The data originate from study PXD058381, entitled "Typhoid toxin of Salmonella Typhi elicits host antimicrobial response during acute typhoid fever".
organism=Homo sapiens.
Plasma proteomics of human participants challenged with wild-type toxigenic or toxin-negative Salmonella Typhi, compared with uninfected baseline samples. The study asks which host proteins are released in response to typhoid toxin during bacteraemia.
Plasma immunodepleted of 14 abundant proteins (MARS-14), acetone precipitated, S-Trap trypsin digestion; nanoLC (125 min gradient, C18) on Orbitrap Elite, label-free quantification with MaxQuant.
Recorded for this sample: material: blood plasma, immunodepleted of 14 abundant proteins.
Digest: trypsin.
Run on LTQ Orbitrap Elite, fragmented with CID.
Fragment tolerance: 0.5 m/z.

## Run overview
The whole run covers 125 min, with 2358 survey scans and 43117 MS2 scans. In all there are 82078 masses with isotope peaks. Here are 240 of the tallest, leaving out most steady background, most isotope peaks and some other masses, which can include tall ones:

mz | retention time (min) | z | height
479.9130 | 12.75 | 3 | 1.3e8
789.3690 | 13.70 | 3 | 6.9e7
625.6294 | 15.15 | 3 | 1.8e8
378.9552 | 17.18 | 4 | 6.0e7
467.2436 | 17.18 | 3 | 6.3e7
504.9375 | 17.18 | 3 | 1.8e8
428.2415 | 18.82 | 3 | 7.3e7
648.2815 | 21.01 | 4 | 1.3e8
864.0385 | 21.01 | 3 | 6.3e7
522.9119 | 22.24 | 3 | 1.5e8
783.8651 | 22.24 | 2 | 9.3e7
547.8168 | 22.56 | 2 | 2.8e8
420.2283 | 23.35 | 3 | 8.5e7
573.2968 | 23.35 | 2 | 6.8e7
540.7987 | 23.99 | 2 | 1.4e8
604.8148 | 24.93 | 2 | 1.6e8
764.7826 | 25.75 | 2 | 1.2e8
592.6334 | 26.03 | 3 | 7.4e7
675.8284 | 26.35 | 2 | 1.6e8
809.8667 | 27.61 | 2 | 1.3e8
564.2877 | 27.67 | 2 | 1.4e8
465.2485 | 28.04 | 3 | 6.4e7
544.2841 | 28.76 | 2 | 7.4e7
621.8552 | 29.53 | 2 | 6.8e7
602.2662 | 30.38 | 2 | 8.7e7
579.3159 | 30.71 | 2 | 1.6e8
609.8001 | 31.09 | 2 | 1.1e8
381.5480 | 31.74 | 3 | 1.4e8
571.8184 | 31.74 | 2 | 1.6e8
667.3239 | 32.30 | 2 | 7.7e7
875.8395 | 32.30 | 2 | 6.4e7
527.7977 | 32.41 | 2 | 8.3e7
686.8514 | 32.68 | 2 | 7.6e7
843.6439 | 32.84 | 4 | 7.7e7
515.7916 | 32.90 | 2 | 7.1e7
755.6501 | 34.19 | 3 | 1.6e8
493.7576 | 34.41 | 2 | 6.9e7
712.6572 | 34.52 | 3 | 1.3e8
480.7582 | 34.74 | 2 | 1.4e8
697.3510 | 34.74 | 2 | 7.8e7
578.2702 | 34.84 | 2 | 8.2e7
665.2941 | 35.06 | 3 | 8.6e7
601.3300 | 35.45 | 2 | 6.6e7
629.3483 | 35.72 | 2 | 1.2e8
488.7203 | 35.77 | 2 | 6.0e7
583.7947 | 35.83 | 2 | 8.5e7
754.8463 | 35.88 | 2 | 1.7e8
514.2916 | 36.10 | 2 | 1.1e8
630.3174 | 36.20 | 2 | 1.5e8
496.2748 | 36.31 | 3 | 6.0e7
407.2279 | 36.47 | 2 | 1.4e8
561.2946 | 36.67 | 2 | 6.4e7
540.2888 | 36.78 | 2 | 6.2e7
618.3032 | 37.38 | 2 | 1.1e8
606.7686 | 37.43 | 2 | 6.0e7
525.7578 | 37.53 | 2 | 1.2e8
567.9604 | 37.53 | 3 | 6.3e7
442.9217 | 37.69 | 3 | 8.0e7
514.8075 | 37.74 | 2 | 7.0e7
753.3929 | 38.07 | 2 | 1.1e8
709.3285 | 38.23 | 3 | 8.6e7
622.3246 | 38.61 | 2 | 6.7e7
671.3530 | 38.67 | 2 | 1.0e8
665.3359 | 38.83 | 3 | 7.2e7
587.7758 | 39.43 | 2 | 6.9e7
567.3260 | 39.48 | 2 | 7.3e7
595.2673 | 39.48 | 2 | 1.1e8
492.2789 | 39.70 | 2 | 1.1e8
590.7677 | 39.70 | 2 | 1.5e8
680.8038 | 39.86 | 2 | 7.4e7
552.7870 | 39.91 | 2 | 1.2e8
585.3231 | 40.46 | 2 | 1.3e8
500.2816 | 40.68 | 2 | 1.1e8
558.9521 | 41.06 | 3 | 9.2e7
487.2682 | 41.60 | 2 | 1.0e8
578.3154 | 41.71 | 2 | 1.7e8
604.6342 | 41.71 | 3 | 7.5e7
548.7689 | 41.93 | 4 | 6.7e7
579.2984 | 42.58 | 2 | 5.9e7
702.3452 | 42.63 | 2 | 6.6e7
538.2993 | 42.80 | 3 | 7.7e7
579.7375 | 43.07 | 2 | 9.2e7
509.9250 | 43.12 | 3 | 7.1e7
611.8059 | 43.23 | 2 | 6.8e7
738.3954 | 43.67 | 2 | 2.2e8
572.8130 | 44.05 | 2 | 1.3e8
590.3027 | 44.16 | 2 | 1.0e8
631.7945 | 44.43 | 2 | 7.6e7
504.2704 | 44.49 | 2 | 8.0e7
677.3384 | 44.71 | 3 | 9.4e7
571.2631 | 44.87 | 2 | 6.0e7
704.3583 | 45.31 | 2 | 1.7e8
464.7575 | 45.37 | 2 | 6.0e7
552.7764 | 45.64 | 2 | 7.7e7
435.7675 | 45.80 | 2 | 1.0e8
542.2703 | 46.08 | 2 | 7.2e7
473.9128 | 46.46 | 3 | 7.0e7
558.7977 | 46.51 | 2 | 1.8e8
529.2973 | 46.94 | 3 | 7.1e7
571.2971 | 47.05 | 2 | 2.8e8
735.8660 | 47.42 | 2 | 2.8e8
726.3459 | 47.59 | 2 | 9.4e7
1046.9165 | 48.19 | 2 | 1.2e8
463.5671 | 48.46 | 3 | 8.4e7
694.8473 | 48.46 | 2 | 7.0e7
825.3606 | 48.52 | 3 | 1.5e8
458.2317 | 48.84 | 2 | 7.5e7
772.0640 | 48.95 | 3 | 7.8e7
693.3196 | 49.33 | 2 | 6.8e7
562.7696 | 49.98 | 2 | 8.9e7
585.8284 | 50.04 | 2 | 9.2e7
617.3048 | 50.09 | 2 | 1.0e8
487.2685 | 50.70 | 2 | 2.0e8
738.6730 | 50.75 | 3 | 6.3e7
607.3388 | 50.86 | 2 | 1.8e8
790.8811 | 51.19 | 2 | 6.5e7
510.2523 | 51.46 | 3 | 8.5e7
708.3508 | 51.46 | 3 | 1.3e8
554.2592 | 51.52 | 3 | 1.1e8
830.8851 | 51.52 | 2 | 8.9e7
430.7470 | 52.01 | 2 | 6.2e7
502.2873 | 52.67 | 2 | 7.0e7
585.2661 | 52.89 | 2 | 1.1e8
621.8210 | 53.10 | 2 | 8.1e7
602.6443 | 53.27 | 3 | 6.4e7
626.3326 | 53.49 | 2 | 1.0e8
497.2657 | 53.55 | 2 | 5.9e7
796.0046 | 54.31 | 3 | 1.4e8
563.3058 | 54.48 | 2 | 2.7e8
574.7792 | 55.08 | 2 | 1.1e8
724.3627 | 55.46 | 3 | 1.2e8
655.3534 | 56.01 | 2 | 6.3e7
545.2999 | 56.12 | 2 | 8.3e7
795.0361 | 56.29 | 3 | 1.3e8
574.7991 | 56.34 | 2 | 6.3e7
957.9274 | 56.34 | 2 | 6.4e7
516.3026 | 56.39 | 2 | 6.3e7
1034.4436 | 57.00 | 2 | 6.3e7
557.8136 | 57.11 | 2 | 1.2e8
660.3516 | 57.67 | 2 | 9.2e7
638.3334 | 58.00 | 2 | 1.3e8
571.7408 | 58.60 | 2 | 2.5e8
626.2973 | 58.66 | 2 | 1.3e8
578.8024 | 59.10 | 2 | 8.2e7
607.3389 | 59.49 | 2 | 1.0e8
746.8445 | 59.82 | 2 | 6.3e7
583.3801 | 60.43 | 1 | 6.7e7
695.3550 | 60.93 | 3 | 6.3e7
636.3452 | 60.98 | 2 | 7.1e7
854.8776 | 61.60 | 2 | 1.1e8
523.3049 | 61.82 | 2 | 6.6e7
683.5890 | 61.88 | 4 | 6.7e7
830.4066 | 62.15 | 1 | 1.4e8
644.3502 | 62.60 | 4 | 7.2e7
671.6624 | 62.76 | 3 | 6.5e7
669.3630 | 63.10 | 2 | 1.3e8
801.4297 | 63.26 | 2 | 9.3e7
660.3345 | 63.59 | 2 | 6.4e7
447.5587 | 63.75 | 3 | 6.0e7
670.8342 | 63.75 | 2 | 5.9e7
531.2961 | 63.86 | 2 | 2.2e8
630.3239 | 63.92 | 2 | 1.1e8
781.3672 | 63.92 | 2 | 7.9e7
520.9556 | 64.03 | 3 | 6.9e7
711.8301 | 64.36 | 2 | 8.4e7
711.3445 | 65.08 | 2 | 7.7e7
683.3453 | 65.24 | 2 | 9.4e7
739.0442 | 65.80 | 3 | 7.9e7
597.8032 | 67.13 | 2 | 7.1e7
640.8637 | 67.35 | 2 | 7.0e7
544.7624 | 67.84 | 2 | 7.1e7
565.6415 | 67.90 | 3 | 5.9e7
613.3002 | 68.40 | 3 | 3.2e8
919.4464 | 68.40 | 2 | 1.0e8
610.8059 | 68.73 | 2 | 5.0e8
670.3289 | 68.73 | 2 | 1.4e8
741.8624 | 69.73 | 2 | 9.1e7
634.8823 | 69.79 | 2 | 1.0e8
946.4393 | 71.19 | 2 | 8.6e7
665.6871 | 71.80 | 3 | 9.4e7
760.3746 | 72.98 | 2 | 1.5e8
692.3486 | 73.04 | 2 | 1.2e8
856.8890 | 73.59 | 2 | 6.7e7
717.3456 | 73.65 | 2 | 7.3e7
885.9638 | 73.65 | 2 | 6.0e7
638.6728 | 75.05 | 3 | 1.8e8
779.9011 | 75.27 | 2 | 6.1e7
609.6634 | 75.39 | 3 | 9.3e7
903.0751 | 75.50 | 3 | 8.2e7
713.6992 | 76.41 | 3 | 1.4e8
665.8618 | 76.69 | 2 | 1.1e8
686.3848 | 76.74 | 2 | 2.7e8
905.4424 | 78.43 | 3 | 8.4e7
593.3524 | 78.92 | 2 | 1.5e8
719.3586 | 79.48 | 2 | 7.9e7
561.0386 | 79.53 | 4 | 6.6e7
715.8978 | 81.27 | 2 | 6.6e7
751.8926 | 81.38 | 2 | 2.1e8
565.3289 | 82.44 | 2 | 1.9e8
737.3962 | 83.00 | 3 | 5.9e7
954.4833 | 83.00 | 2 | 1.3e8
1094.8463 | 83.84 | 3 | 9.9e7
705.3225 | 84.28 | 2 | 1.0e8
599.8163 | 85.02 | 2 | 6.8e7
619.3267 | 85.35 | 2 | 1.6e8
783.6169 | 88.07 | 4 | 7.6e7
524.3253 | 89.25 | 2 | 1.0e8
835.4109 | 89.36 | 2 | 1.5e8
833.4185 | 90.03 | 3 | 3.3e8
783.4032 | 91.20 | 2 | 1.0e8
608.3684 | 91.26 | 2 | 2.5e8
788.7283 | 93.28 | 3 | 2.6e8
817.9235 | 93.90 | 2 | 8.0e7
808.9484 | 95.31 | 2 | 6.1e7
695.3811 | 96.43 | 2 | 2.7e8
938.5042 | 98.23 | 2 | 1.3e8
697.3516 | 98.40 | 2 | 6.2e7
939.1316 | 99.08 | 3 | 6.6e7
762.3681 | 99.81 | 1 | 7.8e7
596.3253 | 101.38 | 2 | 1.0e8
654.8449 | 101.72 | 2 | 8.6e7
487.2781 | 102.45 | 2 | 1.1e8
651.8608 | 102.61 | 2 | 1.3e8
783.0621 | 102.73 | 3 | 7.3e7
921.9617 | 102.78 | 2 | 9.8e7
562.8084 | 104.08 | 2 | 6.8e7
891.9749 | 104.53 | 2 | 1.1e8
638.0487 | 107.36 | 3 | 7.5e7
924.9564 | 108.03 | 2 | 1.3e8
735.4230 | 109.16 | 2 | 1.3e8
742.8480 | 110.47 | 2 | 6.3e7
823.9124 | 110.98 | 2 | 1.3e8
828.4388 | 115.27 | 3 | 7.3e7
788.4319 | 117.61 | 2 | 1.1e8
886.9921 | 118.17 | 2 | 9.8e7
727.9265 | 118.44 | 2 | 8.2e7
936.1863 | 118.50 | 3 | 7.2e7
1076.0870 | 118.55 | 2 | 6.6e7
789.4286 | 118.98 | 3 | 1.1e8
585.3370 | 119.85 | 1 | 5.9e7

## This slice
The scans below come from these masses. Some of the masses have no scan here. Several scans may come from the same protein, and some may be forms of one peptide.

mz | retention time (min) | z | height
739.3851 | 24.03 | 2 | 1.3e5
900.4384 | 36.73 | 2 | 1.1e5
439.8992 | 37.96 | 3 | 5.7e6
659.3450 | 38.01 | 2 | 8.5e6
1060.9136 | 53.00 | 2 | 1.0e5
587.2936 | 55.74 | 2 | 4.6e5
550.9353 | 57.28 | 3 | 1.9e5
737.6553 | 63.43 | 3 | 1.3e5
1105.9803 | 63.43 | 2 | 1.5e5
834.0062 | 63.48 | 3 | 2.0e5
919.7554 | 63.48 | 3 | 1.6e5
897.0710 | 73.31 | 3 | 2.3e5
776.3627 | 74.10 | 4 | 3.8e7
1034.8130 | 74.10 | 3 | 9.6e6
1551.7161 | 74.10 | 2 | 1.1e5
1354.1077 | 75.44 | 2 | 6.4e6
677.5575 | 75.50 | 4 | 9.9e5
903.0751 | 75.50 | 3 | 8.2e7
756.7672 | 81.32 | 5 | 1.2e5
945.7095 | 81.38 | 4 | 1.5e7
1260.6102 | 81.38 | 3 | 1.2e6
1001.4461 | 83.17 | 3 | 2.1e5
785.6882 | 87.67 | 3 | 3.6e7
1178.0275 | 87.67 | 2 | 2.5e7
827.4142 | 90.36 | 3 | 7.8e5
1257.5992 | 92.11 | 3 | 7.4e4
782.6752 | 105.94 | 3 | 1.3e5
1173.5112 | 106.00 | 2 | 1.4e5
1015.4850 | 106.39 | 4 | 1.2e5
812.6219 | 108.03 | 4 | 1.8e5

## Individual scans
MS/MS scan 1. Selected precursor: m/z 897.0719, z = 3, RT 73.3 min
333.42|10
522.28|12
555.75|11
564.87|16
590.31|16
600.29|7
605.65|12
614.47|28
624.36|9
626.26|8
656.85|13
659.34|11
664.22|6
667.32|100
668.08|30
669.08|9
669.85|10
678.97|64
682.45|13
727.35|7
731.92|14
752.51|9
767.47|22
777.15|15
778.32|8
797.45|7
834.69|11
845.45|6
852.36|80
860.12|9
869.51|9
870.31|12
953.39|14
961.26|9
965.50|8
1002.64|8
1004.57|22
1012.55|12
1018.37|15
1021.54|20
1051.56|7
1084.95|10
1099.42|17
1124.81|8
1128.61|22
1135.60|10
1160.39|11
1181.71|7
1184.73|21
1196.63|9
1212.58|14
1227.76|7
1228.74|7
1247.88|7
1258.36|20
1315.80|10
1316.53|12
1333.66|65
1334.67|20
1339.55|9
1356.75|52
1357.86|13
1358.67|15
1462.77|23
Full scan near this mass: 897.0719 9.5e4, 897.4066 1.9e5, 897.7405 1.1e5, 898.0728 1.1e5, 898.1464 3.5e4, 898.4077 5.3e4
Labelled peaks:
522.28 y4
682.45 y5
1021.54 y8
1135.60 y9
1333.66 y11
667.32 y11^2+
1462.77 y12
731.92 y12^2+
1212.58 y20^2+
767.47 b6
965.50 b8
1128.61 b9
564.87 b9^2+
1227.76 b10
614.47 b10^2+
1356.75 b11
678.97 b11^2+
727.35 b12^2+
1084.95 b18^2+
1184.73 b20^2+
1258.36 b21^2+
1004.57 b17^2+ or y8-NH3
1228.74 b10 iso1
1334.67 y11 iso1
1357.86 b11 iso1
What it could be:
  HQPQEFPTYVEPTND(-18.01)EIC(+57.02)EAFR [favoured, 65%]
  HQPQEFPTYVEPTNDE(-18.01)IC(+57.02)EAFR [outside chance, 10%]
The doubt is over which residue is modified.
Source protein: Vitamin D-binding protein (GC, P02774), if the peptide is right

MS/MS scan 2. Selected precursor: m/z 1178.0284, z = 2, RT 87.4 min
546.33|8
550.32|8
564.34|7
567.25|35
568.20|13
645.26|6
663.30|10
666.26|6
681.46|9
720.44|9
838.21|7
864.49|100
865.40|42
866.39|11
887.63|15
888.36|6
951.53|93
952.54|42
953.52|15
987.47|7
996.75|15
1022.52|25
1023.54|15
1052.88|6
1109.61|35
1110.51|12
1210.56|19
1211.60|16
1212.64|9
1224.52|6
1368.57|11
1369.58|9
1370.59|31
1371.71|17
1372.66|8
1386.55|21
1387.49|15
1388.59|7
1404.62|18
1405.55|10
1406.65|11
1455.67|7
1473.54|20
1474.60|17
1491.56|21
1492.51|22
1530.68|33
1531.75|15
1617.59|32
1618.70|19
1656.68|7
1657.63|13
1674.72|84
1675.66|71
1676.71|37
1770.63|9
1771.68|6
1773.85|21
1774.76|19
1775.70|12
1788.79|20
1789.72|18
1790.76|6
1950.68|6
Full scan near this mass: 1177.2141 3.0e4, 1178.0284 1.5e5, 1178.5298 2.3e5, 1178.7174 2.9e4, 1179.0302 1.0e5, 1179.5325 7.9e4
Labelled peaks:
567.25 y4
666.26 y5
864.49 y7
951.53 y8
1022.52 y9
1109.61 y10
1210.56 y11
1370.59 y12
1530.68 y13
1617.59 y14
1674.72 y15
838.21 y15^2+
1773.85 y16
887.63 y16^2+
996.75 y18^2+
1052.88 y19^2+
681.46 b6
1404.62 b13
1491.56 b14
1788.79 b17
550.32 y4-NH3
546.33 y10-H2O^2+
1656.68 y15-H2O
1657.63 y15-NH3
987.47 y18-H2O^2+
564.34 b5-H2O
663.30 b6-H2O
720.44 b7-H2O
1386.55 b13-H2O
1473.54 b14-H2O
568.20 y4 iso1
865.40 y7 iso1
952.54 y8 iso1
1023.54 y9 iso1
1110.51 y10 iso1
1211.60 y11 iso1
1371.71 y12 iso1
1387.49 b13-H2O iso1
1405.55 b13 iso1
1474.60 b14-H2O iso1
1492.51 b14 iso1
1531.75 y13 iso1
1618.70 y14 iso1
1675.66 y15 iso1
1774.76 y16 iso1
1789.72 b17 iso1
What it could be:
  SYLSMVGSC(+57.02)C(+57.02)TSASPTVC(+57.02)FLK [secure, 99%]
Source protein: Vitamin D-binding protein (GC, P02774)

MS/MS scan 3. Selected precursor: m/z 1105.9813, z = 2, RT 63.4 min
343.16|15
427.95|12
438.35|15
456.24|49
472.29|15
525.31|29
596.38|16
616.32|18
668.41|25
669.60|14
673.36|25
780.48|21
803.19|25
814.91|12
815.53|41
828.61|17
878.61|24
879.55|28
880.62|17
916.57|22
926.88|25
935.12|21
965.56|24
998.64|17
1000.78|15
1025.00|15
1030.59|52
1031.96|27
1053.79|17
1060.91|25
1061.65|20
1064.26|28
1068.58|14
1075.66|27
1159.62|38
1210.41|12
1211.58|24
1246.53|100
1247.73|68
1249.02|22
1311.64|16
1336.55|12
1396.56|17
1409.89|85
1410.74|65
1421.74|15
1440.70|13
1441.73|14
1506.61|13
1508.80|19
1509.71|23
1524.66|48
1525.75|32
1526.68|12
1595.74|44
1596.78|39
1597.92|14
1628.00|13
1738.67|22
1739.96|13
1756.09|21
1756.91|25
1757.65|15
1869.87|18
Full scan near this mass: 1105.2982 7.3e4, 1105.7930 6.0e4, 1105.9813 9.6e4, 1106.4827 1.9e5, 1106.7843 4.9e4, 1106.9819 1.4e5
Labelled peaks:
438.35 y3
668.41 y5
815.53 y6
916.57 y7
1030.59 y8
1159.62 y9
1246.53 y10
1409.89 y11
1524.66 y12
1595.74 y13
878.61 y14^2+
935.12 y15^2+
343.16 b3
456.24 b4
616.32 b5
965.56 b8
1396.56 b12
669.60 y5 iso1
1410.74 y11 iso1
1525.75 y12 iso1
1596.78 y13 iso1
What it could be:
  (+27.99)-GQELC(+57.02)ADYSENTFTEYKK [probable, 85%]
Source protein: Vitamin D-binding protein (GC, P02774)

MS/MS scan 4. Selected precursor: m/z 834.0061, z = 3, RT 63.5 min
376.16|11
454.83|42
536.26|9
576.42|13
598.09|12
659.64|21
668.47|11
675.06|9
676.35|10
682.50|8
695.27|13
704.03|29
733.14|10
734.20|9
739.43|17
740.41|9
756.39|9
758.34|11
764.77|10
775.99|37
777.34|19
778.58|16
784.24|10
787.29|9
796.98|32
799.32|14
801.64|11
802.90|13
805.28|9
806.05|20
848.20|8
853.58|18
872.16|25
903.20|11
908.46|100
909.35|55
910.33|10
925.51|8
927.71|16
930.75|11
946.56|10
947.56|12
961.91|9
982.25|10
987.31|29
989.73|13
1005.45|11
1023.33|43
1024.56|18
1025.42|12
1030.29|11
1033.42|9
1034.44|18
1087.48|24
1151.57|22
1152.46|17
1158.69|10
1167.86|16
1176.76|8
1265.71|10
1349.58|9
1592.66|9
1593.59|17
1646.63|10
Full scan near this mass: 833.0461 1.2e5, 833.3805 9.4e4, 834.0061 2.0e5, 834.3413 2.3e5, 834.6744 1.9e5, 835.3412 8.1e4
Labelled peaks:
536.26 y4
908.46 y7
454.83 y7^2+
1023.33 y8
1151.57 y10
576.42 y10^2+
676.35 y12^2+
756.39 y13^2+
872.16 y15^2+
987.31 y17^2+
758.34 b7
989.73 b9
1349.58 b12
704.03 b13^2+
739.43 b14^2+
1592.66 b15
796.98 b15^2+
903.20 b17^2+
1005.45 y8-H2O
909.35 y7 iso1
1152.46 y10 iso1
What it could be:
  EVVSLTEAC(+57.02)C(+57.02)AEGADPDC(+57.02)YD(-18.01)TR [outside chance, 25%]
  EVVSLTEAC(+57.02)C(+57.02)AEGADPDC(+57.02)YDT(-18.01)R [outside chance, 10%]
  EVVSLTEAC(+57.02)C(+57.02)AEGADPD(-18.01)C(+57.02)YDTR [outside chance, 5%]
The doubt is over which residue is modified.
Source protein: Vitamin D-binding protein (GC, P02774), if the peptide is right

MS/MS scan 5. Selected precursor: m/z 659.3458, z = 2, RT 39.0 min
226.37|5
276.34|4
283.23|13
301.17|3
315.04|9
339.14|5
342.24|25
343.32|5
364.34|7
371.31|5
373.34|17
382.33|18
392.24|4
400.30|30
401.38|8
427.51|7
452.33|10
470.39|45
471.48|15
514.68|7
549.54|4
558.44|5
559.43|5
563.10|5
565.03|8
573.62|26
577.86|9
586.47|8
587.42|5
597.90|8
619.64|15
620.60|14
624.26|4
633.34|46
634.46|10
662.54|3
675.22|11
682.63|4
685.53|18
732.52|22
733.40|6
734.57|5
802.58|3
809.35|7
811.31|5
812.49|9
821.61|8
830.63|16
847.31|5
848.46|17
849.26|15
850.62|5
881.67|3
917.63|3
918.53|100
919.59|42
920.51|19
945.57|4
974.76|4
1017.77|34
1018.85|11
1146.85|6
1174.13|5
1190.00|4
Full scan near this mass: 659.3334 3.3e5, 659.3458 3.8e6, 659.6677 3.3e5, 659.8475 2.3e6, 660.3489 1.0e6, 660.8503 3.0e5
Labelled peaks:
276.34 y2
373.34 y3
470.39 y4
633.34 y5
732.52 y6
918.53 y7
1017.77 y8
573.62 y9^2+
301.17 b3
400.30 b4
586.47 b5
685.53 b6
848.46 b7
945.57 b8
452.33 y4-H2O
283.23 b3-H2O
382.33 b4-H2O
830.63 b7-H2O
558.44 a5
917.63 a8
401.38 b4 iso1
471.48 y4 iso1
634.46 y5 iso1
733.40 y6 iso1
919.59 y7 iso1
1018.85 y8 iso1
What it could be:
  GDKVWVYPPEK [secure, 99%]
Source protein: Hemopexin (HPX, P02790)

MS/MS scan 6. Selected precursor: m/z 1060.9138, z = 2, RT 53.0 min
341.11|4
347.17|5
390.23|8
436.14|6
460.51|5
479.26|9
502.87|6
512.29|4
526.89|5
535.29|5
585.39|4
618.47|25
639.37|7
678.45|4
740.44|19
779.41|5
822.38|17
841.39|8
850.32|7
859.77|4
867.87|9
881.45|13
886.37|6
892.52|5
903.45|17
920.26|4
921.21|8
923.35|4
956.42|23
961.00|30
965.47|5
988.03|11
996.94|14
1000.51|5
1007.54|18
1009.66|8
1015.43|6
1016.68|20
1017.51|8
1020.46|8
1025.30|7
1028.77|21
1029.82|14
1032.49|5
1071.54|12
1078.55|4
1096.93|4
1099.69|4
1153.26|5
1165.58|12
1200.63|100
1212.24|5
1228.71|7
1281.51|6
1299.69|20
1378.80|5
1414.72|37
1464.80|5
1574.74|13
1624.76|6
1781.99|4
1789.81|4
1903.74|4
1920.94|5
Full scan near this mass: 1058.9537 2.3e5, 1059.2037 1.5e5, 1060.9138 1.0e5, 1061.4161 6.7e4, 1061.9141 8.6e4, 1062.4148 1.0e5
Labelled peaks:
479.26 y4
639.37 y5
740.44 y6
841.39 y7
956.42 y8
1071.54 y9
1200.63 y10
1299.69 y11
1414.72 y12
1574.74 y13
867.87 y14^2+
1920.94 y16
961.00 y16^2+
822.38 b7
1165.58 b10
1789.81 b15
903.45 b8-H2O
1032.49 b9-H2O
1624.76 b14-H2O
What it could be:
  SLGEC(+57.02)C(+57.02)DVEDS(+27.99)TTC(+57.02)FNAK [probable, 85%]
Source protein: Vitamin D-binding protein (GC, P02774)

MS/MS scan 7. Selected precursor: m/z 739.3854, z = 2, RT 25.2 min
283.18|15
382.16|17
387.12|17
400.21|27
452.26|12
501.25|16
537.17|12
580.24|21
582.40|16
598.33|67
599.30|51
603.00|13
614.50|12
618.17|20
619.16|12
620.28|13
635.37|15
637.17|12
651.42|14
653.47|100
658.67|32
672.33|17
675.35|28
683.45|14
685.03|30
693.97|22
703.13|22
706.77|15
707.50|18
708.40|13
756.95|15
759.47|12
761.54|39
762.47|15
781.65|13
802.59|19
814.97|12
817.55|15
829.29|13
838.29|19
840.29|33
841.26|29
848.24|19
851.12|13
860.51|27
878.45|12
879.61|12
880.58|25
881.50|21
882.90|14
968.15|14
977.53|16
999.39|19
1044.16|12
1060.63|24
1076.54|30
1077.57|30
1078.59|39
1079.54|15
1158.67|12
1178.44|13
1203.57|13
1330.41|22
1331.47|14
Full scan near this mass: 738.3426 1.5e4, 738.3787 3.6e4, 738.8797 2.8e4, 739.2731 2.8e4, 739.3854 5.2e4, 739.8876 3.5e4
Relative to scan 5, this peptide measures about 160.08 Da heavier. Recurring here: that scan's b4. Shifted by that mass, divided by the ion's charge: scan 5's y7 to 1078.59 (y8 here), y9^2+ to 653.47 (y10^2+ here).
Labelled peaks:
501.25 y4
598.33 y5
761.54 y6
860.51 y7
1078.59 y8
653.47 y10^2+
400.21 b4
618.17 b5
880.58 b7
977.53 b8
1203.57 b10
283.18 b3-H2O
382.16 b4-H2O
762.47 y6 iso1
1079.54 y8 iso1
What it could be:
  GDKVW(+31.99)VYPPEKK [probable, 90%]
Source protein: Hemopexin (HPX, P02790)

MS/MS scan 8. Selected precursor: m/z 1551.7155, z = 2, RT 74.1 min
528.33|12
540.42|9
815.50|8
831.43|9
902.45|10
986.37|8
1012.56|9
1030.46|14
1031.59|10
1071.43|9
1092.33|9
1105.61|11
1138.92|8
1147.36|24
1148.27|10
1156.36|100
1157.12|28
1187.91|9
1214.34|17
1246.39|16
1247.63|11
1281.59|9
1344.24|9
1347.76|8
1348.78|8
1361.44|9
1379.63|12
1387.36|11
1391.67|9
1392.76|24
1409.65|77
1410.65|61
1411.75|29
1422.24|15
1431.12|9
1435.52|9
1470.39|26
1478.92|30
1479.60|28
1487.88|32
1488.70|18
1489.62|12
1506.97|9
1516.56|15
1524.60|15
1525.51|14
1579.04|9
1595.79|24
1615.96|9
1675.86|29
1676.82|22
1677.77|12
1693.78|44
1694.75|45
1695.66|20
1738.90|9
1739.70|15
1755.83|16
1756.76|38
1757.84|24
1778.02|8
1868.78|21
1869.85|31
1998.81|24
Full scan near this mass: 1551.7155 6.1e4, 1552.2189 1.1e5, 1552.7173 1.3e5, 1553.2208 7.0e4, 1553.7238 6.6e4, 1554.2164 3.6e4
Relative to scan 3, this peptide measures about 891.47 Da heavier. The peaks in common include scan 3's y6, y8, y10, y11, y12 and y13. Moved by the same mass: scan 3's b4 to 1347.76 (b12 here).
Labelled peaks:
815.50 y6
1030.46 y8
1246.39 y10
1409.65 y11
1524.60 y12
1595.79 y13
1755.83 y14
1868.78 y15
1156.36 y19^2+
1387.36 y23^2+
1105.61 b10
1347.76 b12
1693.78 b15
1012.56 y8-H2O
1391.67 y11-H2O
902.45 b8-H2O
1675.86 b15-H2O
1031.59 y8 iso1
1348.78 b12 iso1
1410.65 y11 iso1
1525.51 y12 iso1
1676.82 b15-H2O iso1
1694.75 b15 iso1
What it could be:
  ELSSFIDKGQELC(+57.02)ADYSENTFTEYKK [secure, 99%]
Source protein: Vitamin D-binding protein (GC, P02774)

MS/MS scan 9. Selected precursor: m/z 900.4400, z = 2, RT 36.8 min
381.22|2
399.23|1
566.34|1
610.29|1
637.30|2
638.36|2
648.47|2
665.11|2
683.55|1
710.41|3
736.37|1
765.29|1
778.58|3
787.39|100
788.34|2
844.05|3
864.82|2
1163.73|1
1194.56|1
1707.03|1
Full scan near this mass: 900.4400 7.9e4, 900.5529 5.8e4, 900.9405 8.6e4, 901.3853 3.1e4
Labelled peaks:
637.30 y6
765.29 y7
710.41 y13^2+
787.39 y15^2+
844.05 y16^2+
1163.73 b11
778.58 y15-H2O^2+
What it could be:
  LLPGPQENSVQSSAC(+57.02)GR [probable, 90%]
Source protein: A disintegrin and metalloproteinase with thrombospondin motifs 13 (ADAMTS13, Q76LX8)

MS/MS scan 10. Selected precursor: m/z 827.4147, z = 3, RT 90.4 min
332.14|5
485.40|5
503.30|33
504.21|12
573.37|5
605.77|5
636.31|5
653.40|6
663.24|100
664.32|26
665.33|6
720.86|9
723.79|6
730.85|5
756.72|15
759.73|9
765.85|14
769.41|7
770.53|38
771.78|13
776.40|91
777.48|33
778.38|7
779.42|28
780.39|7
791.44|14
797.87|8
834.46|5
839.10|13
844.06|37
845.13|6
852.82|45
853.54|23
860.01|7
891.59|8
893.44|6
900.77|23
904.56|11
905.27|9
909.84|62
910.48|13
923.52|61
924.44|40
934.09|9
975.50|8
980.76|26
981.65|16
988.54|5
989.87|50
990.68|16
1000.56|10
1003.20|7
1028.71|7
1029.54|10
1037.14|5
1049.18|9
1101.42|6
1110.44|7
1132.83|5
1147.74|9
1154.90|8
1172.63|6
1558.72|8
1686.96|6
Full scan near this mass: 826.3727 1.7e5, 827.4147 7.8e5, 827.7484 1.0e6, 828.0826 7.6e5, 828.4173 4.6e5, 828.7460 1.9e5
Labelled peaks:
503.30 y5
663.24 y6
776.40 y7
923.52 y8
791.44 b8
904.56 b9
1132.83 b11
779.42 b16^2+
852.82 b17^2+
909.84 b18^2+
989.87 b19^2+
485.40 y5-H2O
1558.72 y15-H2O
1000.56 b10-NH3
770.53 b16-H2O^2+
1686.96 b17-H2O
844.06 b17-H2O^2+
900.77 b18-H2O^2+
980.76 b19-H2O^2+
504.21 y5 iso1
664.32 y6 iso1
777.48 y7 iso1
924.44 y8 iso1
What it could be:
  EVGTPHGIILDSVD(-18.01)AAFIC(+57.02)PGSSR [outside chance, 20%]
  EVGTPHGIILD(-18.01)SVDAAFIC(+57.02)PGSSR [outside chance, 10%]
  EVGTPHGIILDS(-18.01)VDAAFIC(+57.02)PGSSR [outside chance, 5%]
The doubt is over which residue is modified.
Source protein: Hemopexin (HPX, P02790), if the peptide is right

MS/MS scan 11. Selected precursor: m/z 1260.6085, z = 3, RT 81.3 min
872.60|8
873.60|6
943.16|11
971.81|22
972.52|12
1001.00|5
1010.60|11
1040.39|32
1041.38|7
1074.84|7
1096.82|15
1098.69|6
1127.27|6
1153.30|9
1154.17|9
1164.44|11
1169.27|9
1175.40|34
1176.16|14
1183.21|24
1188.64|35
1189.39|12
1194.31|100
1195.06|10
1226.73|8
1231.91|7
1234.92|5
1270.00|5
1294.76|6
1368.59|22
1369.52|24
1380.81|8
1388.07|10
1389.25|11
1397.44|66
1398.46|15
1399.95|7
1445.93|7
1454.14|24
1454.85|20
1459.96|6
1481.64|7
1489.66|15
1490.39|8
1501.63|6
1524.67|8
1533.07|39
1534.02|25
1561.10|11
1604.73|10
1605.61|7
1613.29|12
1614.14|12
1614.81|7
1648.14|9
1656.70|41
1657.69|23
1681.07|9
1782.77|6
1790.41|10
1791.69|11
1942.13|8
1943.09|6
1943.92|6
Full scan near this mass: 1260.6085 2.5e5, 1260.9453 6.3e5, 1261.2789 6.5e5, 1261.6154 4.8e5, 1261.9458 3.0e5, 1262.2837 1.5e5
Labelled peaks:
872.60 y8
943.16 y16^2+
1942.13 y17
971.81 y17^2+
1040.39 y18^2+
1096.82 y19^2+
1153.30 y20^2+
1234.92 y21^2+
1368.59 y24^2+
1454.14 y26^2+
1489.66 y27^2+
1533.07 y28^2+
1656.70 y30^2+
1790.41 y33^2+
1194.31 y33^3+
1231.91 y34^3+
1454.85 b27^2+
1188.64 b33^3+
1183.21 b23-H2O^2+
1943.09 y17 iso1
What it could be:
  SLGPNSC(+57.02)SANGPGLYLIHGPNLYC(+57.02)YSDVEKLNAAK [probable, 90%]
Source protein: Hemopexin (HPX, P02790)

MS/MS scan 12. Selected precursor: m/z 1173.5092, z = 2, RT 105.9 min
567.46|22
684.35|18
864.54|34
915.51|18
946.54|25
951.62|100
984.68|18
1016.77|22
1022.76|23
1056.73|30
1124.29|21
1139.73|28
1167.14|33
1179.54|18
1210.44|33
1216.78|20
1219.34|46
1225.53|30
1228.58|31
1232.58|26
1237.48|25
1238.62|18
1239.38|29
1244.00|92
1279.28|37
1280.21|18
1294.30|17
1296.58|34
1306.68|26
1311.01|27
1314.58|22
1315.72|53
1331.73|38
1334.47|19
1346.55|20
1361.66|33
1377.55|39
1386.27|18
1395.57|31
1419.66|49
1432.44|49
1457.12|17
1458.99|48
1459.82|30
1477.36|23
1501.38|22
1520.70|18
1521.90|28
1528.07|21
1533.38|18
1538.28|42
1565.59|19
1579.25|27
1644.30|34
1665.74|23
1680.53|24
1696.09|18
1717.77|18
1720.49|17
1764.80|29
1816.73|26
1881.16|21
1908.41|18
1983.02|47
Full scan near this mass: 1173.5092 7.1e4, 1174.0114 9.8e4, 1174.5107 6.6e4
Compared with scan 2, this peptide measures about 9.04 Da lighter. The peaks in common include that scan's y4, y7, y8 and y9. Moved by the same mass: that scan's b13 to 1395.57, y12 to 1361.66, y15 to 1665.74, y16 to 1764.80.
Labelled peaks:
567.46 y4
864.54 y7
951.62 y8
1022.76 y9
1361.66 y12
1665.74 y15
1764.80 y16
1983.02 y18
1237.48 b11
1395.57 b13
1377.55 b13-H2O
1238.62 b11 iso1
What it could be:
  SYLSMVGSC(+57.02)C(+47.98)TSASPTVC(+57.02)FLK [probable, 90%]
Source protein: Vitamin D-binding protein (GC, P02774)

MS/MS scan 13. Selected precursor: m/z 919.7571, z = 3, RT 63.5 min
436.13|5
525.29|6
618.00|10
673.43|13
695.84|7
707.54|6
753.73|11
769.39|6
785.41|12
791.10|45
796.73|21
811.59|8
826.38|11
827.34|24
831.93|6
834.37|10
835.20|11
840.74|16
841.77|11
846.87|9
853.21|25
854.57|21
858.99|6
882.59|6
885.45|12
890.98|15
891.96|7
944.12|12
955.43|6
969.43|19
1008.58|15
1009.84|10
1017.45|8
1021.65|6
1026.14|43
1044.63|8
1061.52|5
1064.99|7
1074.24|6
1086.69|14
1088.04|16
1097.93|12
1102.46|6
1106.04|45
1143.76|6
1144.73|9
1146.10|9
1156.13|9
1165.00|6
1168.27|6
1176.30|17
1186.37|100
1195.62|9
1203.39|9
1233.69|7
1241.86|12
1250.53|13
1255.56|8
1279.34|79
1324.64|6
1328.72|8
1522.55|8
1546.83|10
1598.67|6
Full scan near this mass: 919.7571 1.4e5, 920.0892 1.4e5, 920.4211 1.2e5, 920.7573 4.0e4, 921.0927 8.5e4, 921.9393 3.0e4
Labelled peaks: none
What it could be: none found

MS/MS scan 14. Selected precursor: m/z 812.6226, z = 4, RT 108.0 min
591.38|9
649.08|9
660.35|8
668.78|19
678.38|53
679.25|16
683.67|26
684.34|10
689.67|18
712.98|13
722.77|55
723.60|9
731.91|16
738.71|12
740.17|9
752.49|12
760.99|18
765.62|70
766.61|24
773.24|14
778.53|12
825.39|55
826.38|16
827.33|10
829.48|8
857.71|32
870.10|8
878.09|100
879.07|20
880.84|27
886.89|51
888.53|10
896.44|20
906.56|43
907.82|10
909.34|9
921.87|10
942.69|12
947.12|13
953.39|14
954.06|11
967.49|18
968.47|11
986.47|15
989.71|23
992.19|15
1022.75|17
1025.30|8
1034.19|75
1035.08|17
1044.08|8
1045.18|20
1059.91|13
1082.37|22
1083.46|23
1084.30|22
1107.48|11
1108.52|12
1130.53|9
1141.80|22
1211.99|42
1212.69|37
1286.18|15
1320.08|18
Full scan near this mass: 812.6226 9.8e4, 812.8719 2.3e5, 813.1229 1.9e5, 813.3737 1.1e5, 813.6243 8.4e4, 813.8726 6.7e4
Labelled peaks:
591.38 y4
678.38 y5
825.39 y6
896.44 y7
967.49 y8
1082.37 y9
765.62 b12^2+
878.09 b14^2+
906.56 b15^2+
1034.19 b18^2+
1083.46 b19^2+
722.77 b19^3+
1211.99 b22^2+
857.71 b23^3+
679.25 y5 iso1
826.38 y6 iso1
968.47 y8 iso1
What it could be:
  (+27.99)-DGWHSWPIAHQWPQGPSAVDAAFSWEEK [outside chance, 25%]
  DGWHS(+27.99)WPIAHQWPQGPSAVDAAFSWEEK [outside chance, 10%]
The doubt is over which residue is modified.
Source protein: Hemopexin (HPX, P02790), if the peptide is right

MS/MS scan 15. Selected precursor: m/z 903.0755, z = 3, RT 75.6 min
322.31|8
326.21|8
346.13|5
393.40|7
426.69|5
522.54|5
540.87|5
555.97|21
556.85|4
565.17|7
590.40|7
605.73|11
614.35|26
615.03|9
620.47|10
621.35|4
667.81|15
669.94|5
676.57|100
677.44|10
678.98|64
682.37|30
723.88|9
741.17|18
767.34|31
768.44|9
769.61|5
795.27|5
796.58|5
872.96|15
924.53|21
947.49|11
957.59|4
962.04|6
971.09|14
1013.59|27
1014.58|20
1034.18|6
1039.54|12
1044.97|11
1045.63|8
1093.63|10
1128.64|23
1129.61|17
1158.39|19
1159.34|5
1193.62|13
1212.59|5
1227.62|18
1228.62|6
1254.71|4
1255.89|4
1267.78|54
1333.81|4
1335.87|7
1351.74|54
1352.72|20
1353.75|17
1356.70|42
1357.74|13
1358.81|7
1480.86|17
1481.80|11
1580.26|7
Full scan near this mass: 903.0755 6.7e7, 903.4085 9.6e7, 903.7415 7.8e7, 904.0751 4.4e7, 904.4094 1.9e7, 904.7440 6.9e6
Labelled peaks:
322.31 y2
393.40 y3
522.54 y4
682.37 y5
924.53 y7
1039.54 y8
1254.71 y10
1351.74 y11
676.57 y11^2+
1480.86 y12
741.17 y12^2+
971.09 y16^2+
1044.97 y17^2+
620.47 b5
767.34 b6
1128.64 b9
1227.62 b10
614.35 b10^2+
1356.70 b11
678.98 b11^2+
1013.59 b17^2+
1093.63 b18^2+
1158.39 b19^2+
1193.62 b20^2+
962.04 y16-H2O^2+
1212.59 y20-H2O^2+
346.13 b3-NH3
947.49 b8-H2O
669.94 b11-H2O^2+
621.35 b5 iso1
768.44 b6 iso1
1129.61 b9 iso1
1228.62 b10 iso1
1352.72 y11 iso1
1357.74 b11 iso1
1481.80 y12 iso1
What it could be:
  HQPQEFPTYVEPTNDEIC(+57.02)EAFR [secure, 99%]
Source protein: Vitamin D-binding protein (GC, P02774)

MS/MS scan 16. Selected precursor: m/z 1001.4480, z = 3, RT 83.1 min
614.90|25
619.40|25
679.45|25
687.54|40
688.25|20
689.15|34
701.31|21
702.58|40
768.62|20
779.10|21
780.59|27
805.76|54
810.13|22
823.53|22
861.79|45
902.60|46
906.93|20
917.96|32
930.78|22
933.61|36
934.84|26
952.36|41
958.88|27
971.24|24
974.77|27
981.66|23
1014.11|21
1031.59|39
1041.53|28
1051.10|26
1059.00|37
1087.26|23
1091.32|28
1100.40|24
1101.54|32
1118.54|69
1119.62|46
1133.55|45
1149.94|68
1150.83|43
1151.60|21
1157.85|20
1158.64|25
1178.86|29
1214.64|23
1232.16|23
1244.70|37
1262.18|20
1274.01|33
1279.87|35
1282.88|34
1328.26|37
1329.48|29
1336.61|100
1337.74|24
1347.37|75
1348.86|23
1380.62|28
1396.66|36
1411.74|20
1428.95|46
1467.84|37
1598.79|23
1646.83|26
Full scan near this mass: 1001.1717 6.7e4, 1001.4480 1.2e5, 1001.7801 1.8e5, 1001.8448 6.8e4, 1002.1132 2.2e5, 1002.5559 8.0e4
Labelled peaks:
687.54 y5
902.60 y7
1031.59 y8
1118.54 y9
1396.66 y11
1467.84 y12
1149.94 y19^2+
1279.87 y21^2+
1380.62 y23^2+
958.88 y24^3+
1133.55 b10
768.62 b13^2+
861.79 b15^2+
1051.10 b18^2+
1158.64 b20^2+
1232.16 b21^2+
1282.88 b22^2+
1347.37 b23^2+
1428.95 b24^2+
1244.70 b11-H2O
679.45 b12-H2O^2+
1119.62 y9 iso1
What it could be:
  ELSS(+27.99)FIDKGQELC(+57.02)ADYSENTFTEYK [uncertain, 45%]
  ELS(+27.99)SFIDKGQELC(+57.02)ADYSENTFTEYK [outside chance, 30%]
  ELSSFIDK(+27.99)GQELC(+57.02)ADYSENTFTEYK [outside chance, 10%]
The doubt is over which residue is modified.
Source protein: Vitamin D-binding protein (GC, P02774)

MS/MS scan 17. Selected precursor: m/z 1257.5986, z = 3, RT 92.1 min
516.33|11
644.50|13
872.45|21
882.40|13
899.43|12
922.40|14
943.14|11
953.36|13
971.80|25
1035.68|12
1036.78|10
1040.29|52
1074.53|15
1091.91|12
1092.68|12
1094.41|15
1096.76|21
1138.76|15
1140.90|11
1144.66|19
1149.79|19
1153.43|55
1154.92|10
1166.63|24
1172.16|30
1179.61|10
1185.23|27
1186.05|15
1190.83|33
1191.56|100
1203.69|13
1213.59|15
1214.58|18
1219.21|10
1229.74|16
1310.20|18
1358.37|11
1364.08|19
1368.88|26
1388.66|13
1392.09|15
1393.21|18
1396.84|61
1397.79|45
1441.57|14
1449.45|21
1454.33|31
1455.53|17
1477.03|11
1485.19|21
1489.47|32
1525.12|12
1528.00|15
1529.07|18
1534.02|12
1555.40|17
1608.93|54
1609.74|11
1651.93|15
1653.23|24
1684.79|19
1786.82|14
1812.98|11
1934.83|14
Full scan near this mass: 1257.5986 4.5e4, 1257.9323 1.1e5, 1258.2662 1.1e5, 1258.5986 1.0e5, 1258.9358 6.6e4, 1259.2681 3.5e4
Against scan 11, this peptide measures about 9.03 Da lighter. Recurring here: scan 11's y8, y16^2+, y17^2+, y18^2+, y19^2+, y20^2+ and y27^2+. Shifted by that mass, divided by the ion's charge: that scan's y30^2+ to 1651.93.
Labelled peaks:
516.33 y5
644.50 y6
872.45 y8
1074.53 y10
943.14 y16^2+
971.80 y17^2+
1040.29 y18^2+
1096.76 y19^2+
1153.43 y20^2+
1396.84 y25^2+
1489.47 y27^2+
1651.93 y30^2+
1172.16 y32^3+
1684.79 b31^2+
1812.98 b34^2+
1555.40 b29-H2O^2+
1190.83 b13 or y33^3+
What it could be:
  SLGPNSC(+47.98)SANGPGLYLIHGPNLYC(+57.02)YSDVEKLNAAK [favoured, 80%]
Source protein: Hemopexin (HPX, P02790), if the peptide is right

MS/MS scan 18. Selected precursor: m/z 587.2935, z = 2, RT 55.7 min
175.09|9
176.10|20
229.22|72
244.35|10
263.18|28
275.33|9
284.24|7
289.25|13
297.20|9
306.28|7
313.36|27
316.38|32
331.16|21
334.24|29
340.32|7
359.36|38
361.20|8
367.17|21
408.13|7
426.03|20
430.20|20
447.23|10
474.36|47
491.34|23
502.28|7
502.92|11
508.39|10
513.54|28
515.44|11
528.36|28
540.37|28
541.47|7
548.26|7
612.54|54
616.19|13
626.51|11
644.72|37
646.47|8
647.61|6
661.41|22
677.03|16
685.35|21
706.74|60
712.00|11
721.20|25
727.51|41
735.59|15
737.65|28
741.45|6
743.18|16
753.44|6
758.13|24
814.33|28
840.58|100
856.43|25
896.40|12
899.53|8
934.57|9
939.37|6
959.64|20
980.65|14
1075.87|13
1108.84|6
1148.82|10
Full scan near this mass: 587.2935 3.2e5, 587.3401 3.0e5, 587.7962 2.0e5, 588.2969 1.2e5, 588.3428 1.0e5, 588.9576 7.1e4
Labelled peaks:
175.09 y1
289.25 y2
513.54 y4
612.54 y5
727.51 y6
840.58 y7
334.24 b2
447.23 b3
661.41 b5
316.38 b2-H2O
306.28 a2
What it could be:
  FWLDVSHNR [secure, 99%]
Source protein: Insulin-like growth factor-binding protein complex acid labile subunit (IGFALS, P35858)

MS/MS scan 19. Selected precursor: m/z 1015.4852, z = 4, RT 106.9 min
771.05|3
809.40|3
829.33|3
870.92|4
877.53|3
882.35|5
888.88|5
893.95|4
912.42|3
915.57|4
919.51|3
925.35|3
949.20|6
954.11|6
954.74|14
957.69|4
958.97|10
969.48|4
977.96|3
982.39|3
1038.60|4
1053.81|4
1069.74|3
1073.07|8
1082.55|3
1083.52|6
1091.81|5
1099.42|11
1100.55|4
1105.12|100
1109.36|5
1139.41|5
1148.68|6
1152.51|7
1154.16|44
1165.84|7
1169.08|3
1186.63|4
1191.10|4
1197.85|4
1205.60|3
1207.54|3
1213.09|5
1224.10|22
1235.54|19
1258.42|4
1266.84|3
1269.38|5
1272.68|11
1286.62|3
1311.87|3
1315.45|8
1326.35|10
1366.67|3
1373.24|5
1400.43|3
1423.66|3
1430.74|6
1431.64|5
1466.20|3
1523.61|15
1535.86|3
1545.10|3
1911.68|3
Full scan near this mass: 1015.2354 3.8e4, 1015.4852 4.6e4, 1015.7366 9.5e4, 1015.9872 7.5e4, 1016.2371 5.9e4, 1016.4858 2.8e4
Labelled peaks:
1038.60 y9
1366.67 y12
1083.52 y18^2+
1326.35 y23^2+
954.74 y25^3+
1523.61 y27^2+
1105.12 y30^3+
1154.16 y31^3+
1235.54 y33^3+
1224.10 y21-H2O^2+
What it could be:
  LLQDEFPGIPSPLDAAVEC(+57.02)HRGEC(+57.02)QAEGVLFFQGDR via the M+1 peak [probable, 85%]
Source protein: Hemopexin (HPX, P02790)

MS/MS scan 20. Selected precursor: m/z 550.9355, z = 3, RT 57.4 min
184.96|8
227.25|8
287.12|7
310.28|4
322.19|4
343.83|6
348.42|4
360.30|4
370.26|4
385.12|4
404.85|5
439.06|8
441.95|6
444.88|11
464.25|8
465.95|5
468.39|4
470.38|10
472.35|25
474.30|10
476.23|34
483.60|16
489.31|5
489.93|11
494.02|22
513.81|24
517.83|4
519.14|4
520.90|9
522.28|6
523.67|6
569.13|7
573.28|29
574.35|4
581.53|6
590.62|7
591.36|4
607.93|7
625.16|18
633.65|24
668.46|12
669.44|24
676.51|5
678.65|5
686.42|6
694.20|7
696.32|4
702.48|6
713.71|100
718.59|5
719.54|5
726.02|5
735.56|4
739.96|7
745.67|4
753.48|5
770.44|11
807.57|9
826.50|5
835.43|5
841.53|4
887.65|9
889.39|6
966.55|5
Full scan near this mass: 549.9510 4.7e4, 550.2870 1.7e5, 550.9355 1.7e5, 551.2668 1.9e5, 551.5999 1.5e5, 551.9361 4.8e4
Labelled peaks:
385.12 y3
472.35 y4
573.28 y5
686.42 y6
702.48 y13^2+
807.57 b7
483.60 b9^2+
590.62 b11^2+
668.46 y6-H2O
669.44 y6-NH3
470.38 y9-H2O^2+
464.25 b4-H2O
676.51 b6-H2O
439.06 b8-H2O^2+
474.30 b9-H2O^2+
625.16 b12-H2O^2+
574.35 y5 iso1
What it could be:
  C(+57.02)SPHLVLSALTSDNH [secure, 99%]
Source protein: Hemopexin (HPX, P02790)

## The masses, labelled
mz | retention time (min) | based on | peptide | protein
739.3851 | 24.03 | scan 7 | GDKVW(+31.99)VYPPEKK | HPX
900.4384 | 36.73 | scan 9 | LLPGPQENSVQSSAC(+57.02)GR | ADAMTS13
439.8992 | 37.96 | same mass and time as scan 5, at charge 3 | GDKVWVYPPEK | HPX
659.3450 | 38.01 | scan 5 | GDKVWVYPPEK | HPX
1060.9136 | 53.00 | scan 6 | SLGEC(+57.02)C(+57.02)DVEDS(+27.99)TTC(+57.02)FNAK | GC
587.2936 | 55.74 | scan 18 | FWLDVSHNR | IGFALS
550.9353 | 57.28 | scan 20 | C(+57.02)SPHLVLSALTSDNH | HPX
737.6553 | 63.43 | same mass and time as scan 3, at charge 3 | (+27.99)-GQELC(+57.02)ADYSENTFTEYKK | GC
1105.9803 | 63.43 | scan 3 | (+27.99)-GQELC(+57.02)ADYSENTFTEYKK | GC
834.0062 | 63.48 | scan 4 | EVVSLTEAC(+57.02)C(+57.02)AEGADPDC(+57.02)YD(-18.01)TR (only a guess) | GC, if the peptide is right
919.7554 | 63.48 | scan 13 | unknown | -
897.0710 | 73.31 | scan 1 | HQPQEFPTYVEPTND(-18.01)EIC(+57.02)EAFR (uncertain) | GC, if the peptide is right
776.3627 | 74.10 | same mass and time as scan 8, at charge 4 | ELSSFIDKGQELC(+57.02)ADYSENTFTEYKK | GC
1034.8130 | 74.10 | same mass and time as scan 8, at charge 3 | ELSSFIDKGQELC(+57.02)ADYSENTFTEYKK | GC
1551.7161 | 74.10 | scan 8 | ELSSFIDKGQELC(+57.02)ADYSENTFTEYKK | GC
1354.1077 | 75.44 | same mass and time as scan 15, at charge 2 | HQPQEFPTYVEPTNDEIC(+57.02)EAFR | GC
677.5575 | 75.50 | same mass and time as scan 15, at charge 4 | HQPQEFPTYVEPTNDEIC(+57.02)EAFR | GC
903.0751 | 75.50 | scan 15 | HQPQEFPTYVEPTNDEIC(+57.02)EAFR | GC
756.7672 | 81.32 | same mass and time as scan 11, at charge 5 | SLGPNSC(+57.02)SANGPGLYLIHGPNLYC(+57.02)YSDVEKLNAAK | HPX
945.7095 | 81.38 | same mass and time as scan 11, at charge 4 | SLGPNSC(+57.02)SANGPGLYLIHGPNLYC(+57.02)YSDVEKLNAAK | HPX
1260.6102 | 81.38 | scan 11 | SLGPNSC(+57.02)SANGPGLYLIHGPNLYC(+57.02)YSDVEKLNAAK | HPX
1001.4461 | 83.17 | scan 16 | ELSS(+27.99)FIDKGQELC(+57.02)ADYSENTFTEYK (site uncertain) | GC
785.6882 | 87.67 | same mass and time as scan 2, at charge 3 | SYLSMVGSC(+57.02)C(+57.02)TSASPTVC(+57.02)FLK | GC
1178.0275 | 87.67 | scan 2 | SYLSMVGSC(+57.02)C(+57.02)TSASPTVC(+57.02)FLK | GC
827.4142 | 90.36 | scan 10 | EVGTPHGIILDSVD(-18.01)AAFIC(+57.02)PGSSR (only a guess) | HPX, if the peptide is right
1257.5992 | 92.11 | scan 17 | SLGPNSC(+47.98)SANGPGLYLIHGPNLYC(+57.02)YSDVEKLNAAK (uncertain) | HPX, if the peptide is right
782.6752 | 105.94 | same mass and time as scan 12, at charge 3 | SYLSMVGSC(+57.02)C(+47.98)TSASPTVC(+57.02)FLK | GC
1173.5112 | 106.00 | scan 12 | SYLSMVGSC(+57.02)C(+47.98)TSASPTVC(+57.02)FLK | GC
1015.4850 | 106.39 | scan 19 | LLQDEFPGIPSPLDAAVEC(+57.02)HRGEC(+57.02)QAEGVLFFQGDR via the M+1 peak | HPX
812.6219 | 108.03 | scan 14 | (+27.99)-DGWHSWPIAHQWPQGPSAVDAAFSWEEK (only a guess) | HPX, if the peptide is right

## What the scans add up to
- Scans 2, 3, 6, 8, 12, 15 and 16: 6 peptides of Vitamin D-binding protein (GC, P02774). These scans cover residues 128-149, 181-201, 371-388 and 395-420 of its 474 residues. Scans 1 and 4 may belong here too.
- Scans 5, 7, 11, 19 and 20: 5 peptides of Hemopexin (HPX, P02790). These scans cover residues 113-124, 131-166, 257-271 and 412-446 of its 462 residues. Scans 10, 14 and 17 may belong here too.